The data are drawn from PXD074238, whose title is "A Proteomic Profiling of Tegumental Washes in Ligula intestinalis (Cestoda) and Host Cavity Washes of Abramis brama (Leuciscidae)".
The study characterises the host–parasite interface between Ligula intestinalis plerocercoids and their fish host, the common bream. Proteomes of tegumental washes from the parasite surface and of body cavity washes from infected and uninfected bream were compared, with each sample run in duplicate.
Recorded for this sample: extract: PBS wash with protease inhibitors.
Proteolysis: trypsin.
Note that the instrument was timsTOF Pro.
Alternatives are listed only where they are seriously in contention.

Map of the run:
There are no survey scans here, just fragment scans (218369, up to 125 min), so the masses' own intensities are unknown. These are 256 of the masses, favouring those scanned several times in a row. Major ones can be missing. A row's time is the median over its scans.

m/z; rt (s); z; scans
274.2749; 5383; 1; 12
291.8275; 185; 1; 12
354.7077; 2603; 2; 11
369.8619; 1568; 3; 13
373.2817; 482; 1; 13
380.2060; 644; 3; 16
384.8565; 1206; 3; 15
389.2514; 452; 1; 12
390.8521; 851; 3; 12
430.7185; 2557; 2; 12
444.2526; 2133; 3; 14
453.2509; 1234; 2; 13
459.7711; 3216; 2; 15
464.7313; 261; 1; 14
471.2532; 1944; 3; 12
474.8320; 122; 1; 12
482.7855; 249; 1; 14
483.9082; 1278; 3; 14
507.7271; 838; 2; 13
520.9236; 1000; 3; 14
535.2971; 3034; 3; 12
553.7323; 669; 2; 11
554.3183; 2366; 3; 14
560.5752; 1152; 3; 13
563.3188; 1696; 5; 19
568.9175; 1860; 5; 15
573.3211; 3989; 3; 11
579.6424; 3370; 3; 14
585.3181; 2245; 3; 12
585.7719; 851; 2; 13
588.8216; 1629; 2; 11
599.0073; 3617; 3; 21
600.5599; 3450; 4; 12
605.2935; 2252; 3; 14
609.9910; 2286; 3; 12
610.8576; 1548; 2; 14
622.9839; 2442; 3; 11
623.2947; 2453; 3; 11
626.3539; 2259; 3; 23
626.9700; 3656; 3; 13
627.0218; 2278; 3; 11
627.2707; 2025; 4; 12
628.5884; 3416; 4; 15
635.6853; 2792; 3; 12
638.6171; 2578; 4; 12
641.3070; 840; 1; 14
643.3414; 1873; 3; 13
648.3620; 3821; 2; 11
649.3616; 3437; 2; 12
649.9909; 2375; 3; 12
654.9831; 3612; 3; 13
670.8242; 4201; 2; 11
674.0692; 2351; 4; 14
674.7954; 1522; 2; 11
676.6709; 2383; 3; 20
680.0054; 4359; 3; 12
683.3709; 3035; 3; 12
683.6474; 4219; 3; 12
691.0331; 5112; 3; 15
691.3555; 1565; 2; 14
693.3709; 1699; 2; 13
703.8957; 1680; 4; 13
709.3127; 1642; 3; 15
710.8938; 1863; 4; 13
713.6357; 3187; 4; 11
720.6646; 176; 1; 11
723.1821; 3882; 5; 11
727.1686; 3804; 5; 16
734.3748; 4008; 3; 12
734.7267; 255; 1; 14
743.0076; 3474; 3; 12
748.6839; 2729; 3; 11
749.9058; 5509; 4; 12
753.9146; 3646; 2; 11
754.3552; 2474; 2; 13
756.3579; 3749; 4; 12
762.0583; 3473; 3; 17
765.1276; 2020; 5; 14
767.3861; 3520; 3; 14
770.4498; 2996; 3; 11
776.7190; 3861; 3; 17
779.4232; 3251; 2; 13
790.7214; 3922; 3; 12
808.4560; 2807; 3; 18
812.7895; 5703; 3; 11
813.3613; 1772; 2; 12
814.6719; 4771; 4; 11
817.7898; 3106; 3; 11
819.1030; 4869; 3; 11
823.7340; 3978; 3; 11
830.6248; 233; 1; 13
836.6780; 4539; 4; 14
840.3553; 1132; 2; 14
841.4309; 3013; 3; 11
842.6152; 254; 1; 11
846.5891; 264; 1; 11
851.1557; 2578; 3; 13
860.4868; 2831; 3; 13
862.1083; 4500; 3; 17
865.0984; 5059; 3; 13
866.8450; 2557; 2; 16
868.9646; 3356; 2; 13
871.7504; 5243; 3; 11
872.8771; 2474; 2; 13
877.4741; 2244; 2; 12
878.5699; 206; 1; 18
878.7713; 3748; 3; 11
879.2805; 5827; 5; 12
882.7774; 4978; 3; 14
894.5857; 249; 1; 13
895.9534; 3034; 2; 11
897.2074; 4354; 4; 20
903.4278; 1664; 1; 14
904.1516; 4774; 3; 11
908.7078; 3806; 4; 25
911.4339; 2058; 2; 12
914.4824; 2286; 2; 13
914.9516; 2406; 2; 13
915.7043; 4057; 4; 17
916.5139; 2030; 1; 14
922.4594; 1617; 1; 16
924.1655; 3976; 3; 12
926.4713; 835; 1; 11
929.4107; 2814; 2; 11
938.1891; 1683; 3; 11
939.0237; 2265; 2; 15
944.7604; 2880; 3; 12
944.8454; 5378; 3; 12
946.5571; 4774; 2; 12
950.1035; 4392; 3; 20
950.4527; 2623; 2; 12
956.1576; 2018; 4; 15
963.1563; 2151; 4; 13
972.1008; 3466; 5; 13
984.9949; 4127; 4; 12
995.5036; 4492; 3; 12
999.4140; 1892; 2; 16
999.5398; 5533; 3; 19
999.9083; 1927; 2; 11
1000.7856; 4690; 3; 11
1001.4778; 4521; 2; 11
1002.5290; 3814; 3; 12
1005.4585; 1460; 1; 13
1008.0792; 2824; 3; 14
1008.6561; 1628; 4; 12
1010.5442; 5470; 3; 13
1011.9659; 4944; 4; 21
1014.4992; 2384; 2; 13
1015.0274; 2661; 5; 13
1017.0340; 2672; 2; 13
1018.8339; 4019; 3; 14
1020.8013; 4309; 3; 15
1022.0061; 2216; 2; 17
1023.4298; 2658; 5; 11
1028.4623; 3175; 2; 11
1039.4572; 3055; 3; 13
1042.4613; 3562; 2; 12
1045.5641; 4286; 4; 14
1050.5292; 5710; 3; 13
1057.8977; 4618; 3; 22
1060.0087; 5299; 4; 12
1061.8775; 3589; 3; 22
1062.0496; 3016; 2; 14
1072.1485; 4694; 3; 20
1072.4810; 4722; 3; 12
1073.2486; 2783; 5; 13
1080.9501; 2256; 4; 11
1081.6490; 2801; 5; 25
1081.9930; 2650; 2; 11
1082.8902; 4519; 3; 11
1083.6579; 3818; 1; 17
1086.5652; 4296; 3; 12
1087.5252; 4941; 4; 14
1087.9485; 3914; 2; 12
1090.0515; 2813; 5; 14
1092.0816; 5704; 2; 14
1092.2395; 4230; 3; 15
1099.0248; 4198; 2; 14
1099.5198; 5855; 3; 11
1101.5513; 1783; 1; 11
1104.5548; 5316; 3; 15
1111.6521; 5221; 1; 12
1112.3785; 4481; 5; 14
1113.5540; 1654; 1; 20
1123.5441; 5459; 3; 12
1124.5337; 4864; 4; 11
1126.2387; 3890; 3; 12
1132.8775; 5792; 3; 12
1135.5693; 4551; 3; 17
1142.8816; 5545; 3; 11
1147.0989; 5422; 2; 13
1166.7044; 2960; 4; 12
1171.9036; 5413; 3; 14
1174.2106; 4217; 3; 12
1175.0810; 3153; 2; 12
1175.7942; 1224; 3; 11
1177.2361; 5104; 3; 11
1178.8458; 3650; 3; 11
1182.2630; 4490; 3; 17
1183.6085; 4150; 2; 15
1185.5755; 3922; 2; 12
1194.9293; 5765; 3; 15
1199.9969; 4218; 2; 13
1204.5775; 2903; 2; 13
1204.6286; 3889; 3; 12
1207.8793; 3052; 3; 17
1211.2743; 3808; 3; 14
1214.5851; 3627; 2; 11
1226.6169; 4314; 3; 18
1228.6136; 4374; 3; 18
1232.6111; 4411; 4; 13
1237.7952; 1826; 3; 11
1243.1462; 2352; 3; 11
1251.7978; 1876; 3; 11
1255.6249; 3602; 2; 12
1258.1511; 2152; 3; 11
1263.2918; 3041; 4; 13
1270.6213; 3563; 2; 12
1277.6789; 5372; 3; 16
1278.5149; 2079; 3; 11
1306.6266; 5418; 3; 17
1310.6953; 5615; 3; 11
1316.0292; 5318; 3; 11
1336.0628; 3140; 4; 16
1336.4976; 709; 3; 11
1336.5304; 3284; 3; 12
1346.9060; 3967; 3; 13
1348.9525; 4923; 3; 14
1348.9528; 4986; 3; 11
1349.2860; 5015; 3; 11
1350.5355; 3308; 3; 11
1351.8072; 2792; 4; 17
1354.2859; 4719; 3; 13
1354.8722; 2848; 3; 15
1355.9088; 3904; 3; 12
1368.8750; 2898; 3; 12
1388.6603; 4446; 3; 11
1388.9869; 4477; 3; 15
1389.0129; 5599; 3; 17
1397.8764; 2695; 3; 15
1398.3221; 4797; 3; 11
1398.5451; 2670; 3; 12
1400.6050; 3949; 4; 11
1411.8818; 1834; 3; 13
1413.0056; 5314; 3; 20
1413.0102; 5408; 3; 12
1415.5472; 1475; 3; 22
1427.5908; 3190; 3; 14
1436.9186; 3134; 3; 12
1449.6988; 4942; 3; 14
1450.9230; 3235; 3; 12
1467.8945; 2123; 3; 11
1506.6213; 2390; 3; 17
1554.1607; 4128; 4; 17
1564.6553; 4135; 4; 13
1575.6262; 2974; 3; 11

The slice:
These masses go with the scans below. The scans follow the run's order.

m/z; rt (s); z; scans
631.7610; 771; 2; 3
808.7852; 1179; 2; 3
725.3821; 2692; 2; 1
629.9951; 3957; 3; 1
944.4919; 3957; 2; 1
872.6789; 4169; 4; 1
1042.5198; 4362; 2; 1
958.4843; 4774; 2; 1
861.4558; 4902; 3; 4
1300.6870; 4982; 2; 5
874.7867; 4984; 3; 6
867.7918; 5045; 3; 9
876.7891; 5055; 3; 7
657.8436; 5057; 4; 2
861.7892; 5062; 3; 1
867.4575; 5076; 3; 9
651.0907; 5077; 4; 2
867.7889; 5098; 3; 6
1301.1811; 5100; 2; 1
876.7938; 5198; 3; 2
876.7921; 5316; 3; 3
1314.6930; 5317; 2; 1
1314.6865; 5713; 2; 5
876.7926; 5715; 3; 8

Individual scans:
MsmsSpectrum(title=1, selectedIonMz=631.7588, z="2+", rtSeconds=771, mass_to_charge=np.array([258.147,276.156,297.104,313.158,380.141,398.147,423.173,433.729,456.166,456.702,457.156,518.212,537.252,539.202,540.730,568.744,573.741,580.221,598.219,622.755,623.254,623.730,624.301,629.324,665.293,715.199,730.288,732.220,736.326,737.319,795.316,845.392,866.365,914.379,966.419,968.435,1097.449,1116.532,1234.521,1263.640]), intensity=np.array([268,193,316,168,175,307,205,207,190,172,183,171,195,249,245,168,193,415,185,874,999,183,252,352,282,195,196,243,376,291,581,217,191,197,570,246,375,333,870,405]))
Fragment assignments:
276.156,y2
665.293,y5
736.326,y6
966.419,y8
1097.449,y9
297.104,b2
398.147,b3
598.219,b5
258.147,y2-H2O
540.730,y9-NH3++
380.141,b3-H2O
580.221,b5-H2O
622.755,precursor-H2O++
623.254,precursor-NH3++
ID: [Formyl]-HMTEAQC[Carbamidomethyl]TEK (probable, 90%)

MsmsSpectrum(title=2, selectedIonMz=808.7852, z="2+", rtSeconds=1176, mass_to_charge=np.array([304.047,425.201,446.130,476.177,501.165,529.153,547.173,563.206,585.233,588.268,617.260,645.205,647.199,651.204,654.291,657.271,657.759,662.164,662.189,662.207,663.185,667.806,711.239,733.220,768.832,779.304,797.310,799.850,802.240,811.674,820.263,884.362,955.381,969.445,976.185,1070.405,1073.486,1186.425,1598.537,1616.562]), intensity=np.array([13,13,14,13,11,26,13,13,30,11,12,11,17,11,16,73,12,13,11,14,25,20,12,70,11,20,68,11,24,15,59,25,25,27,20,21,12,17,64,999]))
Fragment assignments:
425.201,y3
585.233,y4
797.310,y6
884.362,y7
955.381,y8
1070.405,y9
657.271,y11++
304.047,b2
547.173,b4
662.189,b5
733.220,b6
820.263,b7
779.304,y6-H2O
529.153,b4-H2O
802.240,b7-H2O
1616.562,precursor
651.204,int. PDC[Carbamidomethyl]YD
ID: C[Pyro-carbamidomethyl]C[Carbamidomethyl]KDDASPDC[Carbamidomethyl]YDK (probable, 90%)

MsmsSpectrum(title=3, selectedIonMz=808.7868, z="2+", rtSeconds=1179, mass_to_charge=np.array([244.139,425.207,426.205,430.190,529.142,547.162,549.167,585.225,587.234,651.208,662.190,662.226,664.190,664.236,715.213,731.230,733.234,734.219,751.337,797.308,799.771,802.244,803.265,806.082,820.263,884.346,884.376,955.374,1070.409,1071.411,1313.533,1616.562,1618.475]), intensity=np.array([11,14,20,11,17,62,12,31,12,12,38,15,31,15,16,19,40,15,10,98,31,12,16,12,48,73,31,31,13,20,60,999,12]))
Same precursor as scan 2 and at about the same time. The peaks in common include that scan's b6, b7, y3, y4, y6, y7, y8 and y9.
Fragment assignments:
425.207,y3
585.225,y4
797.308,y6
884.346,y7
955.374,y8
1070.409,y9
1313.533,y11
547.162,b4
662.190,b5
733.234,b6
820.263,b7
715.213,b6-H2O
802.244,b7-H2O
799.771,precursor-H2O++
1616.562,precursor
430.190,int. KDDA
651.208,int. PDC[Carbamidomethyl]YD
ID: C[Pyro-carbamidomethyl]C[Carbamidomethyl]KDDASPDC[Carbamidomethyl]YDK (probable, 90%)

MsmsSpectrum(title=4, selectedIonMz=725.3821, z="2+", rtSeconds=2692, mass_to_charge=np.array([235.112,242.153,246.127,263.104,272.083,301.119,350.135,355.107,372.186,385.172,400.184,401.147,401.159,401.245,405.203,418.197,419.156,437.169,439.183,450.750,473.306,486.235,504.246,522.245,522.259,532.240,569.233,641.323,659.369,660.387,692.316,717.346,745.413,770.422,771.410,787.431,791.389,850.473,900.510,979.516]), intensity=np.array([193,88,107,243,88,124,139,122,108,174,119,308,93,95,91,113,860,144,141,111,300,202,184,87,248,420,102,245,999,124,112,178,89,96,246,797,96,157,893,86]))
Fragment assignments:
473.306,y4
659.369,y6
787.431,y7
900.510,y8
263.104,b2
350.135,b3
437.169,b4
791.389,b7
419.156,b4-H2O
532.240,b5-H2O
235.112,a2
400.184,int. GQ[Deamidated]NV
ID: FDSSLIQGQ[Deamidated]NVIK (probable, 85%) / FDSSLIQGQN[Deamidated]VIK (outside chance, 10%)
The peaks do not settle the modification site.

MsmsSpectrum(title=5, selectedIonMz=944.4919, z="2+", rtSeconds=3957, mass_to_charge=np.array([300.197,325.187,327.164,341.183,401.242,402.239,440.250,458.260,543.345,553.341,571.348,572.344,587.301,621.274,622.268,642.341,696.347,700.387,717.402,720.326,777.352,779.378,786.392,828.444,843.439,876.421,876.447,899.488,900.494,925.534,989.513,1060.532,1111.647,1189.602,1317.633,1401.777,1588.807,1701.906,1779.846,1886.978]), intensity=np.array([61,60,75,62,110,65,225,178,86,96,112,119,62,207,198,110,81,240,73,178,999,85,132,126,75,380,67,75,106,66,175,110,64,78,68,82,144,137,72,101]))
Fragment assignments:
621.274,y5
720.326,y6
777.352,y7
876.421,y8
989.513,y9
1060.532,y10
1317.633,y12
1588.807,y15
1701.906,y16
300.197,b3
401.242,b4
458.260,b5
571.348,b6
700.387,b7
828.444,b8
899.488,b9
1111.647,b11
786.392,y15-NH3++
440.250,b5-H2O
553.341,b6-H2O
ID: SVITGLEQALVGVC[Carbamidomethyl]EGQK (secure, 99%)

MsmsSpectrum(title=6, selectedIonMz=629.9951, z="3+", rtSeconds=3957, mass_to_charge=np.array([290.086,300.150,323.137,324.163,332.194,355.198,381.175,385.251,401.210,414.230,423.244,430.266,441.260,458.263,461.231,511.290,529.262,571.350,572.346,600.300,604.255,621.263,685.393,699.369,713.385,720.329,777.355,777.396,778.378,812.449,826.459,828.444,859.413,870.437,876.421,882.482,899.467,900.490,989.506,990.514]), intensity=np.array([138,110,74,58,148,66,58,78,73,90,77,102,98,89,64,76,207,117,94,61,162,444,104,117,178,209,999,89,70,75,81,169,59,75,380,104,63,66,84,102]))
Same neutral mass as scan 5, at another charge and at about the same time. Recurring here: scan 5's b5, b6, b8, y5, y6, y7, y8 and y9.
Fragment assignments:
332.194,y3
461.231,y4
621.263,y5
720.329,y6
777.355,y7
876.421,y8
989.506,y9
458.263,b5
571.350,b6
828.444,b8
899.467,b9
859.413,y8-NH3
430.266,a5
990.514,y9 iso1
ID: SVITGLEQALVGVC[Carbamidomethyl]EGQK (secure, 99%)

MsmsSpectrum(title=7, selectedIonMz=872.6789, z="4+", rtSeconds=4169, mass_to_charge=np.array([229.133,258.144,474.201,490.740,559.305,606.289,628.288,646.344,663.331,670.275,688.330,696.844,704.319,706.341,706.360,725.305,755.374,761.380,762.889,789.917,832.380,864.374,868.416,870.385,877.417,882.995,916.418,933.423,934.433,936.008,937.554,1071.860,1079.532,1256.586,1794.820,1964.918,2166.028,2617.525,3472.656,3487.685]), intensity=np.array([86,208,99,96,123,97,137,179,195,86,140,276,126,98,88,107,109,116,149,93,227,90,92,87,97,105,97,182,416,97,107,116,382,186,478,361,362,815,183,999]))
Fragment assignments:
646.344,y5
761.380,y6
832.380,y15++
1794.820,y16
933.423,y17++
1964.918,y18
474.201,b4
725.305,b6
1079.532,b9
258.144,y2-H2O
934.433,b8-NH3
696.844,b12-H2O++
868.416,precursor-NH3++++
3487.685,precursor
ID: DVMQNHLLQMLSLVAMEKPASTSSDDVRDEK (probable, 90%)

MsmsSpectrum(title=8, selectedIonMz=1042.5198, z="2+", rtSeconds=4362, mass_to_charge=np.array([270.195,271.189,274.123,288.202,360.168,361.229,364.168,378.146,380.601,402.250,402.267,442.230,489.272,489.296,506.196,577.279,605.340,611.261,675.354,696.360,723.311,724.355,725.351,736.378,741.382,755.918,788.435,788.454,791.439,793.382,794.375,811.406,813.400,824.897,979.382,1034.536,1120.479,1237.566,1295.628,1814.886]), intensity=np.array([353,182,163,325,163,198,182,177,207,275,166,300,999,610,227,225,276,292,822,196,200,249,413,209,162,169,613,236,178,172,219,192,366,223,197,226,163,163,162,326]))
Fragment assignments:
288.202,y2
402.250,y3
489.272,y4
675.354,y5
788.435,y6
577.279,b5
724.355,b6
1295.628,b11
824.897,y13-H2O++
793.382,b7-H2O
ID: LGVFC[Carbamidomethyl]FSQENIIWSNLR via the M+1 peak (uncertain, 55%) / LGVFC[Carbamidomethyl]FSQEN[Deamidated]IIWSNLR (outside chance, 15%) / LGVFC[Carbamidomethyl]FSQ[Deamidated]ENIIWSNLR (outside chance, 5%) / none of these (outside chance, 25%)
The 1 Da shift has two readings: isotope or deamidation.

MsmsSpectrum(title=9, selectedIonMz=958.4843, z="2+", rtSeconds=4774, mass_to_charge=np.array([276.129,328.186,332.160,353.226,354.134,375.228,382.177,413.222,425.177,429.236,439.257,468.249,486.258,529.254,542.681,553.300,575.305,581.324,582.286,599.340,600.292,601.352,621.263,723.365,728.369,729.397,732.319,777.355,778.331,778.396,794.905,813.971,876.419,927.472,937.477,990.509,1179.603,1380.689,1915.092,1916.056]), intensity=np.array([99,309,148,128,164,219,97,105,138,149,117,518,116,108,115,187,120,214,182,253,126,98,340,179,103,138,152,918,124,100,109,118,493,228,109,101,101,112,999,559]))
Against scan 5, the neutral mass is about 27.98 Da heavier. Recurring here: that scan's y5, y7 and y8. Shifted by that mass: that scan's b3 to 328.186, b4 to 429.236, b6 to 599.340, b7 to 728.369, b9 to 927.472.
Fragment assignments:
621.263,y5
777.355,y7
876.419,y8
794.905,y15++
328.186,b3
429.236,b4
486.258,b5
599.340,b6
728.369,b7
927.472,b9
468.249,b5-H2O
581.324,b6-H2O
1179.603,b12-NH3
ID: [Formyl]-SVITGLEQALVGVC[Carbamidomethyl]EGQK (probable, 90%)

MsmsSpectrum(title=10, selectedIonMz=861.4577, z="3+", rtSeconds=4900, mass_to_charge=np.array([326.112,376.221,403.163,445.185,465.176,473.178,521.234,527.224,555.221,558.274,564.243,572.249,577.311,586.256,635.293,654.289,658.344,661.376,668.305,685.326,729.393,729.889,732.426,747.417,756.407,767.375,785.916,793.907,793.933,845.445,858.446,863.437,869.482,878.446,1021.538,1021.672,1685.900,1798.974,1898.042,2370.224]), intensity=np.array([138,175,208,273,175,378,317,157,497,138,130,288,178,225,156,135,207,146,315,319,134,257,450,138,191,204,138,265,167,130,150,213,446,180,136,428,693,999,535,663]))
Fragment assignments:
376.221,y3
661.376,y6
732.426,y7
869.482,y8
729.393,y14++
793.907,y15++
1685.900,y16
1798.974,y17
1898.042,y18
2370.224,y22
685.326,b6
521.234,b5-NH3
668.305,b6-NH3
767.375,b7-NH3
326.112,int. ND[Dehydrated]N
473.178,int. ND[Dehydrated]NF
ID: VIND[Dehydrated]NFVIVEGLMSTVHAITATQK (outside chance, 35%) / none of these (favoured, 65%)

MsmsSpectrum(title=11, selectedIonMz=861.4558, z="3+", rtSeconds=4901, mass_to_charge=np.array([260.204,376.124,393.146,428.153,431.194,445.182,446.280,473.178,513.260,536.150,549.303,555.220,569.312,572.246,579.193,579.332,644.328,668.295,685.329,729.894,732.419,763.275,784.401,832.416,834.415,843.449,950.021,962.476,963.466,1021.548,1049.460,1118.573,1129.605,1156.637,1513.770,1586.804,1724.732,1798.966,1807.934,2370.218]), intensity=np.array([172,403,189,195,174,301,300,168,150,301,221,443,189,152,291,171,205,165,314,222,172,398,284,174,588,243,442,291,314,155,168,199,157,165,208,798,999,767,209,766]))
Fragment assignments:
732.419,y7
1156.637,y11
644.328,y12++
1586.804,y15
843.449,y16++
1798.966,y17
2370.218,y22
685.329,b6
784.401,b7
1513.770,b14
668.295,b6-NH3
431.194,int. EGLM
473.178,int. ND[Dehydrated]NF
ID: VIND[Dehydrated]NFVIVEGLMSTVHAITATQK (outside chance, 35%) / none of these (favoured, 65%)

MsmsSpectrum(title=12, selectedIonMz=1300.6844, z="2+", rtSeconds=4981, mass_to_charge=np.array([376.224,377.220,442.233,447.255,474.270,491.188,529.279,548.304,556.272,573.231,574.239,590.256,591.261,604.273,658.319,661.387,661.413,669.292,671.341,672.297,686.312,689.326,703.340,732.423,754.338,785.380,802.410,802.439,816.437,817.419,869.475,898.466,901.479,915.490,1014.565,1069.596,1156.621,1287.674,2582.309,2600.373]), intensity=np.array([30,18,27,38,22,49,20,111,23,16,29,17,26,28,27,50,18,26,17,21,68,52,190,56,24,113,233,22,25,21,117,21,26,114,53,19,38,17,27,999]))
Fragment assignments:
376.224,y3
447.255,y4
548.304,y5
661.387,y6
732.423,y7
869.475,y8
1069.596,y10
1156.621,y11
1287.674,y12
442.233,b4
556.272,b5
703.340,b6
802.410,b7
915.490,b8
1014.565,b9
686.312,b6-NH3
785.380,b7-NH3
898.466,b8-NH3
2600.373,precursor
474.270,int. NFVI
491.188,int. NDNF
ID: VINDNFVIVEGLMSTVHAITATQK (secure, 99%)

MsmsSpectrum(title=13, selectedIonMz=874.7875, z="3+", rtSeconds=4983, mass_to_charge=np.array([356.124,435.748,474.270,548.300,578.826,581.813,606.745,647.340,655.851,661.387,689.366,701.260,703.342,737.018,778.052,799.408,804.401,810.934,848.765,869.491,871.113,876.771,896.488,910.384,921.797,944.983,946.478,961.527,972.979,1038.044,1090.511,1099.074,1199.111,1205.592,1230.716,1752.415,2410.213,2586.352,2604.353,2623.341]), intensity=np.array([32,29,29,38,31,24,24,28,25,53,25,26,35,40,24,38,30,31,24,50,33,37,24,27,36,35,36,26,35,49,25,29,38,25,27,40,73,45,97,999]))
Fragment assignments:
548.300,y5
661.387,y6
869.491,y8
578.826,y11++
2410.213,y22
1205.592,y22++
703.342,b6
1038.044,b19++
972.979,b18-NH3++
ID: VINDNFVIVEGLMSTVHAITATQK plus a sodium ion in place of a proton (+21.982 Da), site not determined (uncertain, 40%) / none of these (uncertain, 60%)

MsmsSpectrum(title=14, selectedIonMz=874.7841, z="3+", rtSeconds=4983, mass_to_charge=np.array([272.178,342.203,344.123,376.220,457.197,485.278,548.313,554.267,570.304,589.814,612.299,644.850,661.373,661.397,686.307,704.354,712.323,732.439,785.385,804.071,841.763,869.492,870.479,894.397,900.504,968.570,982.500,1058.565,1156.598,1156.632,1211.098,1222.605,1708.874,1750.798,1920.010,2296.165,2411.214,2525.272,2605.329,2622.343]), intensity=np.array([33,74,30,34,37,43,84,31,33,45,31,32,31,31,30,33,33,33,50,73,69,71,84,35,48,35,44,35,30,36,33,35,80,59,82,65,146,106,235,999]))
Fragment assignments:
376.220,y3
548.313,y5
661.397,y6
732.439,y7
869.492,y8
968.570,y9
1156.632,y11
1920.010,y18
2296.165,y21
1222.605,b11
570.304,y11-NH3++
686.307,b6-NH3
785.385,b7-NH3
ID: VINDNFVIVEGLMSTVHAITATQK plus a sodium ion in place of a proton (+21.982 Da), site not determined (uncertain, 40%) / none of these (uncertain, 60%)

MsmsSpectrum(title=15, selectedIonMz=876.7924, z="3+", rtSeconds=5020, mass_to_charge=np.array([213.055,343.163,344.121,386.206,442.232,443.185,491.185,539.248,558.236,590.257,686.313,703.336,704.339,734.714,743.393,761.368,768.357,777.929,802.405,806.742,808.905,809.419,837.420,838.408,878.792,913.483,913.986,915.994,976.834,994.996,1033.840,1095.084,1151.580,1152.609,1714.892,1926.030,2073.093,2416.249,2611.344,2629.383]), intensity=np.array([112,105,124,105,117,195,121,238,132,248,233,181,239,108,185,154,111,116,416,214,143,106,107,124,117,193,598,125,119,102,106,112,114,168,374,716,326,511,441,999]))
Fragment assignments:
743.393,y14++
913.986,y17++
1926.030,y18
2073.093,y19
1151.580,y21++
2416.249,y22
442.232,b4
703.336,b6
802.405,b7
539.248,b5-NH3
686.313,b6-NH3
343.163,int. IND
344.121,int. NDN
491.185,int. NDNF
ID: VINDNFVIVEGLMS[Formyl]TVHAITATQK (outside chance, 10%) / VINDNFVIVEGLMSTVHAITAT[Formyl]QK (outside chance, 10%) / VINDNFVIVEGLMSTVHAITATQK[Formyl] (outside chance, 10%) / VINDNFVIVEGLMSTVHAIT[Formyl]ATQK (outside chance, 5%) / none of these (favoured, 65%)
The peaks do not settle the modification site.

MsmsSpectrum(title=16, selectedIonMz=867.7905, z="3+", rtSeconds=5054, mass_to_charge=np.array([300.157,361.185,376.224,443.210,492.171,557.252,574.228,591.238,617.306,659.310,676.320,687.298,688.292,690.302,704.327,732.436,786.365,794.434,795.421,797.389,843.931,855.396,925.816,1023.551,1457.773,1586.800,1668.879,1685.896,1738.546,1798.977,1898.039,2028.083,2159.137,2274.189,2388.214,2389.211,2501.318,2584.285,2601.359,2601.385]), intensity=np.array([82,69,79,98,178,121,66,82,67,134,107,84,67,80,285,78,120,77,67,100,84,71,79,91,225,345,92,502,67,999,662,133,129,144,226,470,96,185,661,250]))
Compared with scan 12, this peptide measures about 1.00 Da heavier. The peaks in common include that scan's y3 and y7. Moved by the same mass: scan 12's b6 to 704.327.
Fragment assignments:
376.224,y3
732.436,y7
1457.773,y14
1586.800,y15
1685.896,y16
1798.977,y17
1898.039,y18
2159.137,y20
2274.189,y21
2389.211,y22
443.210,b4
557.252,b5
704.327,b6
1668.879,y16-NH3
2028.083,y19-NH3
687.298,b6-NH3
786.365,b7-NH3
2601.359,precursor
300.157,int. EGL
361.185,int. NFV
492.171,int. N[Deamidated]DNF
ID: VIN[Deamidated]DNFVIVEGLMSTVHAITATQK (favoured, 80%) / none of these (outside chance, 20%)

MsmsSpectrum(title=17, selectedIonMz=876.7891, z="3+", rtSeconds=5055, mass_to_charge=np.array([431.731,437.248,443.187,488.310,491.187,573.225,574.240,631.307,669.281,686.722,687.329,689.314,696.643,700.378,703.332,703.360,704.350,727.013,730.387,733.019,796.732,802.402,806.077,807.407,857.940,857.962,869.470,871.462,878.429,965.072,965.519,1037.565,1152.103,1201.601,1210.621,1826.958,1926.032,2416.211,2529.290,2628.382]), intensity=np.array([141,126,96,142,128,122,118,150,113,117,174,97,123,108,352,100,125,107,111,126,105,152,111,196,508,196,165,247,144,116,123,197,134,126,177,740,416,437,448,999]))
Fragment assignments:
869.470,y8
1826.958,y17
1926.032,y18
2416.211,y22
806.077,y22+++
2529.290,y23
703.332,b6
802.402,b7
491.187,int. NDNF
ID: VINDNFVIVEGLMS[Formyl]TVHAITATQK (outside chance, 20%) / VINDNFVIVEGLMST[Formyl]VHAITATQK (outside chance, 10%) / none of these (favoured, 70%)
The peaks do not settle the modification site.

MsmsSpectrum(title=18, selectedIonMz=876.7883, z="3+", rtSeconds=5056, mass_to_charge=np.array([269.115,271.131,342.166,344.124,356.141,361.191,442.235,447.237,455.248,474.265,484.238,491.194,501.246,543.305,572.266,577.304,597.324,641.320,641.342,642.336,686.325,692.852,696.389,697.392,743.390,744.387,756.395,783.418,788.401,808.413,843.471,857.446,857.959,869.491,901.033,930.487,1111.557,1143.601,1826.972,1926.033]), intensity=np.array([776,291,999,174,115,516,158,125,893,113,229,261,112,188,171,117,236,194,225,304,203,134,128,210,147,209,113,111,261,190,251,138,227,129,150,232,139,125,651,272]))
Fragment assignments:
869.491,y8
743.390,y14++
857.446,y16++
1826.972,y17
1926.033,y18
442.235,b4
1143.601,b10
ID: VINDNFVIVEGLMS[Formyl]TVHAITATQK (outside chance, 25%) / VINDNFVIVEGLMST[Formyl]VHAITATQK (outside chance, 10%) / none of these (favoured, 65%)
The peaks do not settle the modification site.

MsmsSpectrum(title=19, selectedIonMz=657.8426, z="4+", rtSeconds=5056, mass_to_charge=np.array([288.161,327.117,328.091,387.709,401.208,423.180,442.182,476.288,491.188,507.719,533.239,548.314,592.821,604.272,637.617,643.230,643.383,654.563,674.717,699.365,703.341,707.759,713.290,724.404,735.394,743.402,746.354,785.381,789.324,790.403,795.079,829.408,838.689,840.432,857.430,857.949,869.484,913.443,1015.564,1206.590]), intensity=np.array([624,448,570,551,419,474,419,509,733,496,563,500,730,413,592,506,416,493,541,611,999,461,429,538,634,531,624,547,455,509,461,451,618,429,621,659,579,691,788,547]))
Fragment assignments:
548.314,y5
869.484,y8
592.821,y11++
743.402,y14++
857.430,y16++
703.341,b6
643.383,y6-H2O
785.381,b7-NH3
491.188,int. NDNF
ID: VINDNFVIVEGLMS[Formyl]TVHAITATQK (outside chance, 25%) / VINDNFVIVEGLMST[Formyl]VHAITATQK (outside chance, 10%) / none of these (favoured, 65%)
The peaks do not settle the modification site.

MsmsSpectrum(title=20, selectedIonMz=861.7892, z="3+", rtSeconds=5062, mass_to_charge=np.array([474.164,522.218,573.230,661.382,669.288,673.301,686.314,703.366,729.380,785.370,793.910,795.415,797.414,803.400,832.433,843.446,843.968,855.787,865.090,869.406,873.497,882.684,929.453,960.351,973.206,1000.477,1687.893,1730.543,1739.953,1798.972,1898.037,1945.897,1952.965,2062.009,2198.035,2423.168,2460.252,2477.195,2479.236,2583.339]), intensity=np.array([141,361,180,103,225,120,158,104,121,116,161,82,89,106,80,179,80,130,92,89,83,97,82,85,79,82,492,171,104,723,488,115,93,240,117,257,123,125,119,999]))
Fragment assignments:
661.382,y6
729.380,y14++
793.910,y15++
843.446,y16++
1798.972,y17
1898.037,y18
686.314,b6
785.370,b7
522.218,b5-NH3
669.288,b6-NH3
855.787,precursor-H2O+++
2583.339,precursor
474.164,int. N[Ammonia-loss]DNF
ID: VIN[Ammonia-loss]DNFVIVEGLMSTVHAITATQK (outside chance, 20%) / VINDN[Ammonia-loss]FVIVEGLMSTVHAITATQK (outside chance, 20%) / none of these (uncertain, 60%)
The peaks do not settle the modification site.

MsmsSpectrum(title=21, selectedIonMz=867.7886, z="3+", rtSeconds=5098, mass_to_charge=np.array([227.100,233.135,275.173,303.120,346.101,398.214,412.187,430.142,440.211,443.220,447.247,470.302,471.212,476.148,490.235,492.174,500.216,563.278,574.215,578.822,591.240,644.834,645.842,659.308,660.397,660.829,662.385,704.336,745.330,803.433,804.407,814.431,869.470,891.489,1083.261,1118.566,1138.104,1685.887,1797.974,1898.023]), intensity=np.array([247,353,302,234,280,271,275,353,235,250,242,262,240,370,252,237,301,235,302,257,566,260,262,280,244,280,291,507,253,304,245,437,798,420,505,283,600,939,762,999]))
Fragment assignments: -
ID: unknown

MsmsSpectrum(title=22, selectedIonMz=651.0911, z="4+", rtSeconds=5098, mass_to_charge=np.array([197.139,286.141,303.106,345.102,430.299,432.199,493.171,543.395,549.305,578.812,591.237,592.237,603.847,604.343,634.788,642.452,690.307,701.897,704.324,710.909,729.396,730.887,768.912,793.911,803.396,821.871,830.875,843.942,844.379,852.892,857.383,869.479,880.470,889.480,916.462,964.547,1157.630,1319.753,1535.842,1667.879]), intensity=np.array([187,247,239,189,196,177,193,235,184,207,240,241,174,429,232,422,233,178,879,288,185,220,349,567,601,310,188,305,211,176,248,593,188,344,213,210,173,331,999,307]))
Fragment assignments:
869.479,y8
578.812,y11++
729.396,y14++
793.911,y15++
704.324,b6
803.396,b7
916.462,b8
1667.879,y16-H2O
286.141,int. VEG
345.102,int. N[Deamidated]DN
ID: VIN[Deamidated]DNFVIVEGLMSTVHAITATQK (uncertain, 45%) / VINDN[Deamidated]FVIVEGLMSTVHAITATQK (uncertain, 40%) / none of these (outside chance, 15%)
The peaks do not settle the modification site.

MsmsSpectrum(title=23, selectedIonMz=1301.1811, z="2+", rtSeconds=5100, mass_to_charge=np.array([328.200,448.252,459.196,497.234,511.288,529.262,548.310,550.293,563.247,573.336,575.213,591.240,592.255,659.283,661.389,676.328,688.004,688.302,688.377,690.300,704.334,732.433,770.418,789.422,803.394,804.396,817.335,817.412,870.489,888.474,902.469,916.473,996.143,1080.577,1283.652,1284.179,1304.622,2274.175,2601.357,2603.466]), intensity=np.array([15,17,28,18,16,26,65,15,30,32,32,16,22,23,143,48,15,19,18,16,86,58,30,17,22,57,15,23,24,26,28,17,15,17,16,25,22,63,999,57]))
Fragment assignments:
548.310,y5
661.389,y6
732.433,y7
1080.577,y20++
704.334,b6
803.394,b7
916.473,b8
2601.357,precursor
ID: VINDN[Deamidated]FVIVEGLMSTVHAITATQK (uncertain, 45%) / VIN[Deamidated]DNFVIVEGLMSTVHAITATQK (uncertain, 40%) / none of these (outside chance, 15%)
The peaks do not settle the modification site.

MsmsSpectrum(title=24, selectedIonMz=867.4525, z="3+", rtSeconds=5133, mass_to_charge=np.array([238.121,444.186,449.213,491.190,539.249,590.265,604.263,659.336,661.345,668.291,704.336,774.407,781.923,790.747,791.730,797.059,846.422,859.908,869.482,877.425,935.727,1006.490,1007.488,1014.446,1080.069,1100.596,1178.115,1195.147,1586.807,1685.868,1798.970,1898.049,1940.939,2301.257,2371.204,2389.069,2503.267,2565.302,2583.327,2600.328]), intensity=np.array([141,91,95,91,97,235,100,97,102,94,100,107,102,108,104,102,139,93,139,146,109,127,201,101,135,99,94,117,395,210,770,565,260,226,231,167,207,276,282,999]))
Fragment assignments:
869.482,y8
1586.807,y15
1685.868,y16
1798.970,y17
1898.049,y18
1080.069,y20++
2371.204,y22-NH3
539.249,b5-NH3
ID: VINDNFVIVEGLMSTVHAITATQK (probable, 90%)

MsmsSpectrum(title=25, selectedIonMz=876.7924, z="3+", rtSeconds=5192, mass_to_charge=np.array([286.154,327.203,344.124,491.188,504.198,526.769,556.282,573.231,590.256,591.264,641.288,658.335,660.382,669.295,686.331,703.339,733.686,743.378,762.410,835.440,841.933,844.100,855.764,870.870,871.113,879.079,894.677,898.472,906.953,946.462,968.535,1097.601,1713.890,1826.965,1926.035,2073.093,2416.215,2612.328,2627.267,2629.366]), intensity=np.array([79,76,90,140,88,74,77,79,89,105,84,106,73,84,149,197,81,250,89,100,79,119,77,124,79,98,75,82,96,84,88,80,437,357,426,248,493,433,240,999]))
Fragment assignments:
968.535,y9
1097.601,y10
658.335,y12++
743.378,y14++
1713.890,y16
1826.965,y17
1926.035,y18
2073.093,y19
2416.215,y22
327.203,b3
556.282,b5
703.339,b6
898.472,b8-NH3
871.113,precursor-NH3+++
491.188,int. NDNF
ID: VINDNFVIVEGLMST[Formyl]VHAITATQK (outside chance, 20%) / VINDNFVIVEGLMSTVHAIT[Formyl]ATQK (outside chance, 5%) / VINDNFVIVEGLMSTVHAITAT[Formyl]QK (outside chance, 5%) / VINDNFVIVEGLMS[Formyl]TVHAITATQK (outside chance, 5%) / none of these (favoured, 65%)
The peaks do not settle the modification site.

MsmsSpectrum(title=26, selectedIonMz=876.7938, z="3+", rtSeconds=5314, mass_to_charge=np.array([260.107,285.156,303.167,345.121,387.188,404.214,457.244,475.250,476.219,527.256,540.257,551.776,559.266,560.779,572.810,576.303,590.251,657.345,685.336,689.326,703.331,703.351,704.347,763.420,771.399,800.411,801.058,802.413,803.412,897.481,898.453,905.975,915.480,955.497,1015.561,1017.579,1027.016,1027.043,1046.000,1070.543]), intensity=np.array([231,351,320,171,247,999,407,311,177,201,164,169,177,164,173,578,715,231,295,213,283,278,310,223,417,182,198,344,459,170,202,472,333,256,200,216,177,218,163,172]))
Fragment assignments:
303.167,y2
404.214,y3
475.250,y4
576.303,y5
897.481,y8
703.331,b6
802.413,b7
915.480,b8
1027.043,b19++
285.156,y2-H2O
387.188,y3-NH3
457.244,y4-H2O
559.266,y5-NH3
685.336,b6-H2O
898.453,b8-NH3
ID: VINDNFVIVEGLMSTVHAITATQK[Formyl] (outside chance, 25%) / VINDNFVIVEGLMSTVHAITAT[Formyl]QK (outside chance, 15%) / none of these (uncertain, 60%)
The peaks do not settle the modification site.

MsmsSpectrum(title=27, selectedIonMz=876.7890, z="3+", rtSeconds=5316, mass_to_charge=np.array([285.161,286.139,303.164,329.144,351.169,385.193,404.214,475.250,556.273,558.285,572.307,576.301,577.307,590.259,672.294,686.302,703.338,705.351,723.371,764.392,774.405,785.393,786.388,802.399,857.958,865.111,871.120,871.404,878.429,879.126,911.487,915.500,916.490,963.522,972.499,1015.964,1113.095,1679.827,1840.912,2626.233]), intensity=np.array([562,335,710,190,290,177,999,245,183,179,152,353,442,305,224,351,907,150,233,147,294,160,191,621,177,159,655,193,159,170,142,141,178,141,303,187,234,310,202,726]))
Fragment assignments:
303.164,y2
404.214,y3
475.250,y4
576.301,y5
963.522,y18++
556.273,b5
703.338,b6
802.399,b7
915.500,b8
1113.095,b21++
286.139,y2-NH3
558.285,y5-H2O
686.302,b6-NH3
785.393,b7-NH3
871.120,precursor-NH3+++
ID: VINDNFVIVEGLMSTVHAITATQK[Formyl] (outside chance, 25%) / VINDNFVIVEGLMSTVHAITAT[Formyl]QK (outside chance, 10%) / none of these (favoured, 65%)
The peaks do not settle the modification site.

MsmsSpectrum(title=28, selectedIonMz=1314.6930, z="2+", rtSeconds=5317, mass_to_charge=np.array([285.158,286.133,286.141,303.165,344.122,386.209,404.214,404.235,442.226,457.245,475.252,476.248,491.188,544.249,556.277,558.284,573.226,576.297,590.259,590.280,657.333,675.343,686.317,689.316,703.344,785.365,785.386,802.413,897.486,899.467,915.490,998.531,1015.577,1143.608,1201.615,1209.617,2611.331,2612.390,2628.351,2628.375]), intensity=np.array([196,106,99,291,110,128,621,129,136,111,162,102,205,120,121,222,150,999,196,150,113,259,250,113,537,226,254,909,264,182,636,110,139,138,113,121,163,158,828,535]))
Fragment assignments:
303.165,y2
404.214,y3
475.252,y4
576.297,y5
897.486,y8
442.226,b4
556.277,b5
703.344,b6
802.413,b7
915.490,b8
1143.608,b10
285.158,y2-H2O
286.141,y2-NH3
386.209,y3-H2O
457.245,y4-H2O
558.284,y5-H2O
686.317,b6-NH3
785.386,b7-NH3
675.343,a6
2628.375,precursor
344.122,int. NDN
491.188,int. NDNF
ID: VINDNFVIVEGLMSTVHAITATQK[Formyl] (outside chance, 35%) / none of these (favoured, 65%)

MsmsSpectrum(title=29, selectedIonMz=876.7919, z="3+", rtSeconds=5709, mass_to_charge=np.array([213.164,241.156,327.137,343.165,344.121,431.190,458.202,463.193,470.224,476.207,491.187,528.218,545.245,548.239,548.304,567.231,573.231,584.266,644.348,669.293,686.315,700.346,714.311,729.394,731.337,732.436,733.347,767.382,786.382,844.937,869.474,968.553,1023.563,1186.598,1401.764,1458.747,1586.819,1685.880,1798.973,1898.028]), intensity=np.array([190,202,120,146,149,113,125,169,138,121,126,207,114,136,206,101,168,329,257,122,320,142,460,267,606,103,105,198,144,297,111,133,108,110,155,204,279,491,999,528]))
Relative to scan 12, this peptide measures about 28.00 Da heavier. Recurring here: that scan's y5 and y8. Shifted by that mass: that scan's b4 to 470.224, b5 to 584.266, b6 to 731.337.
Fragment assignments:
548.304,y5
869.474,y8
968.553,y9
729.394,y14++
1586.819,y15
1685.880,y16
1798.973,y17
1898.028,y18
241.156,b2
470.224,b4
584.266,b5
731.337,b6
714.311,b6-NH3
344.121,int. NDN
491.187,int. NDNF
ID: [Formyl]-VINDNFVIVEGLMSTVHAITATQK (probable, 85%) / none of these (outside chance, 15%)

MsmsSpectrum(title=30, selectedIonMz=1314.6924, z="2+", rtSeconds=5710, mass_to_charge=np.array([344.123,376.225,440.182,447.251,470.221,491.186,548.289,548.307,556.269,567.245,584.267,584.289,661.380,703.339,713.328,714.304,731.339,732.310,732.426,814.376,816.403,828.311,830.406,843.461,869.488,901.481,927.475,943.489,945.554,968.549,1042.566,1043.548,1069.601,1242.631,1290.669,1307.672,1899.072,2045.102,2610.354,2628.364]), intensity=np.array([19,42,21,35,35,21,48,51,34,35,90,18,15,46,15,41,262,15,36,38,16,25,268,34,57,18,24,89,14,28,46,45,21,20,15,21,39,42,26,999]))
The same neutral mass as scan 29, in a different charge state and at about the same time. Shared peaks include that scan's b4, b5, b6, y5, y8 and y9.
Fragment assignments:
376.225,y3
447.251,y4
548.307,y5
661.380,y6
732.426,y7
869.488,y8
968.549,y9
1069.601,y10
843.461,y16++
2045.102,y19
470.221,b4
584.267,b5
731.339,b6
830.406,b7
943.489,b8
1042.566,b9
1242.631,y23-NH3++
567.245,b5-NH3
713.328,b6-H2O
714.304,b6-NH3
703.339,a6
2628.364,precursor
344.123,int. NDN
491.186,int. NDNF
ID: [Formyl]-VINDNFVIVEGLMSTVHAITATQK (probable, 85%) / none of these (outside chance, 15%)

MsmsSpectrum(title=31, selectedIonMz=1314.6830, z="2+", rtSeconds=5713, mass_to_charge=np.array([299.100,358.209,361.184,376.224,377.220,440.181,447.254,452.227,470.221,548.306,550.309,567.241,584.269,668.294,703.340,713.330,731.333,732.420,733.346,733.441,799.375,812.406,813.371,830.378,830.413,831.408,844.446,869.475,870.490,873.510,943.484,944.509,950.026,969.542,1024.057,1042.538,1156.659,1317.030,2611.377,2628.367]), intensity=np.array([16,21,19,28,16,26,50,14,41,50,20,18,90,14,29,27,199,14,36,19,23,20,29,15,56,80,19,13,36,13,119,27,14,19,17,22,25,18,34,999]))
Fragment assignments:
376.224,y3
447.254,y4
548.306,y5
732.420,y7
869.475,y8
470.221,b4
584.269,b5
731.333,b6
830.413,b7
943.484,b8
1042.538,b9
358.209,y3-H2O
567.241,b5-NH3
713.330,b6-H2O
812.406,b7-H2O
813.371,b7-NH3
703.340,a6
2628.367,precursor
361.184,int. NFV
ID: [Formyl]-VINDNFVIVEGLMSTVHAITATQK (uncertain, 40%) / none of these (uncertain, 60%)

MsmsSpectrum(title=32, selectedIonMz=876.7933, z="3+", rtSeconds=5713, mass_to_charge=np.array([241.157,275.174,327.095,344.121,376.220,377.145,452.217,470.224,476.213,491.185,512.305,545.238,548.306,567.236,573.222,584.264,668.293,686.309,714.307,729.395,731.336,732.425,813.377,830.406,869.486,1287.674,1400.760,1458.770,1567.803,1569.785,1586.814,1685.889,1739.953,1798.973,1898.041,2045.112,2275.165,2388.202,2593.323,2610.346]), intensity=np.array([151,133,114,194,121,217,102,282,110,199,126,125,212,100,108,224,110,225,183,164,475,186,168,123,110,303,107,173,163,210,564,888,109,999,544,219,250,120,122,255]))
Fragment assignments:
275.174,y2
376.220,y3
548.306,y5
732.425,y7
869.486,y8
1287.674,y12
1400.760,y13
729.395,y14++
1586.814,y15
1685.889,y16
1798.973,y17
1898.041,y18
2045.112,y19
2388.202,y22
241.157,b2
470.224,b4
584.264,b5
731.336,b6
830.406,b7
1569.785,y15-NH3
452.217,b4-H2O
567.236,b5-NH3
714.307,b6-NH3
813.377,b7-NH3
344.121,int. NDN
377.145,int. DNF
476.213,int. DNFV
ID: [Formyl]-VINDNFVIVEGLMSTVHAITATQK (uncertain, 45%) / none of these (uncertain, 55%)

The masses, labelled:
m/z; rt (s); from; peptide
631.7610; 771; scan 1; [Formyl]-HMTEAQC[Carbamidomethyl]TEK
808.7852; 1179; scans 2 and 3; C[Pyro-carbamidomethyl]C[Carbamidomethyl]KDDASPDC[Carbamidomethyl]YDK
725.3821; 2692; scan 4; FDSSLIQGQ[Deamidated]NVIK (site uncertain)
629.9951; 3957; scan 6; SVITGLEQALVGVC[Carbamidomethyl]EGQK
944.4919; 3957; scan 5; SVITGLEQALVGVC[Carbamidomethyl]EGQK
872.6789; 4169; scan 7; DVMQNHLLQMLSLVAMEKPASTSSDDVRDEK
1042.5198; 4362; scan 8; LGVFC[Carbamidomethyl]FSQENIIWSNLR via the M+1 peak (uncertain)
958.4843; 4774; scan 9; [Formyl]-SVITGLEQALVGVC[Carbamidomethyl]EGQK
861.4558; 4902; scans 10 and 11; VIND[Dehydrated]NFVIVEGLMSTVHAITATQK (only a guess)
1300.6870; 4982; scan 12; VINDNFVIVEGLMSTVHAITATQK
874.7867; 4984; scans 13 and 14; VINDNFVIVEGLMSTVHAITATQK with a sodium ion in place of a proton (+21.982 Da) (unlocalised) (only a guess)
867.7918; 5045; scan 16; VIN[Deamidated]DNFVIVEGLMSTVHAITATQK (uncertain)
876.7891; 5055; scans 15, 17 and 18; VINDNFVIVEGLMS[Formyl]TVHAITATQK (only a guess)
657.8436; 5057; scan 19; VINDNFVIVEGLMS[Formyl]TVHAITATQK (only a guess)
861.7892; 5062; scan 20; VIN[Ammonia-loss]DNFVIVEGLMSTVHAITATQK (only a guess)
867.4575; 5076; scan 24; VINDNFVIVEGLMSTVHAITATQK
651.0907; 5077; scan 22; VIN[Deamidated]DNFVIVEGLMSTVHAITATQK (site uncertain)
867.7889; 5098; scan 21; unknown
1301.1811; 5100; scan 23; VINDN[Deamidated]FVIVEGLMSTVHAITATQK (site uncertain)
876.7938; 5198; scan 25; VINDNFVIVEGLMST[Formyl]VHAITATQK (only a guess)
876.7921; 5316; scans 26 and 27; VINDNFVIVEGLMSTVHAITATQK[Formyl] (only a guess)
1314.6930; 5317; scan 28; VINDNFVIVEGLMSTVHAITATQK[Formyl] (only a guess)
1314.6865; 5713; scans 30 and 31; [Formyl]-VINDNFVIVEGLMSTVHAITATQK
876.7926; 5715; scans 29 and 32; [Formyl]-VINDNFVIVEGLMSTVHAITATQK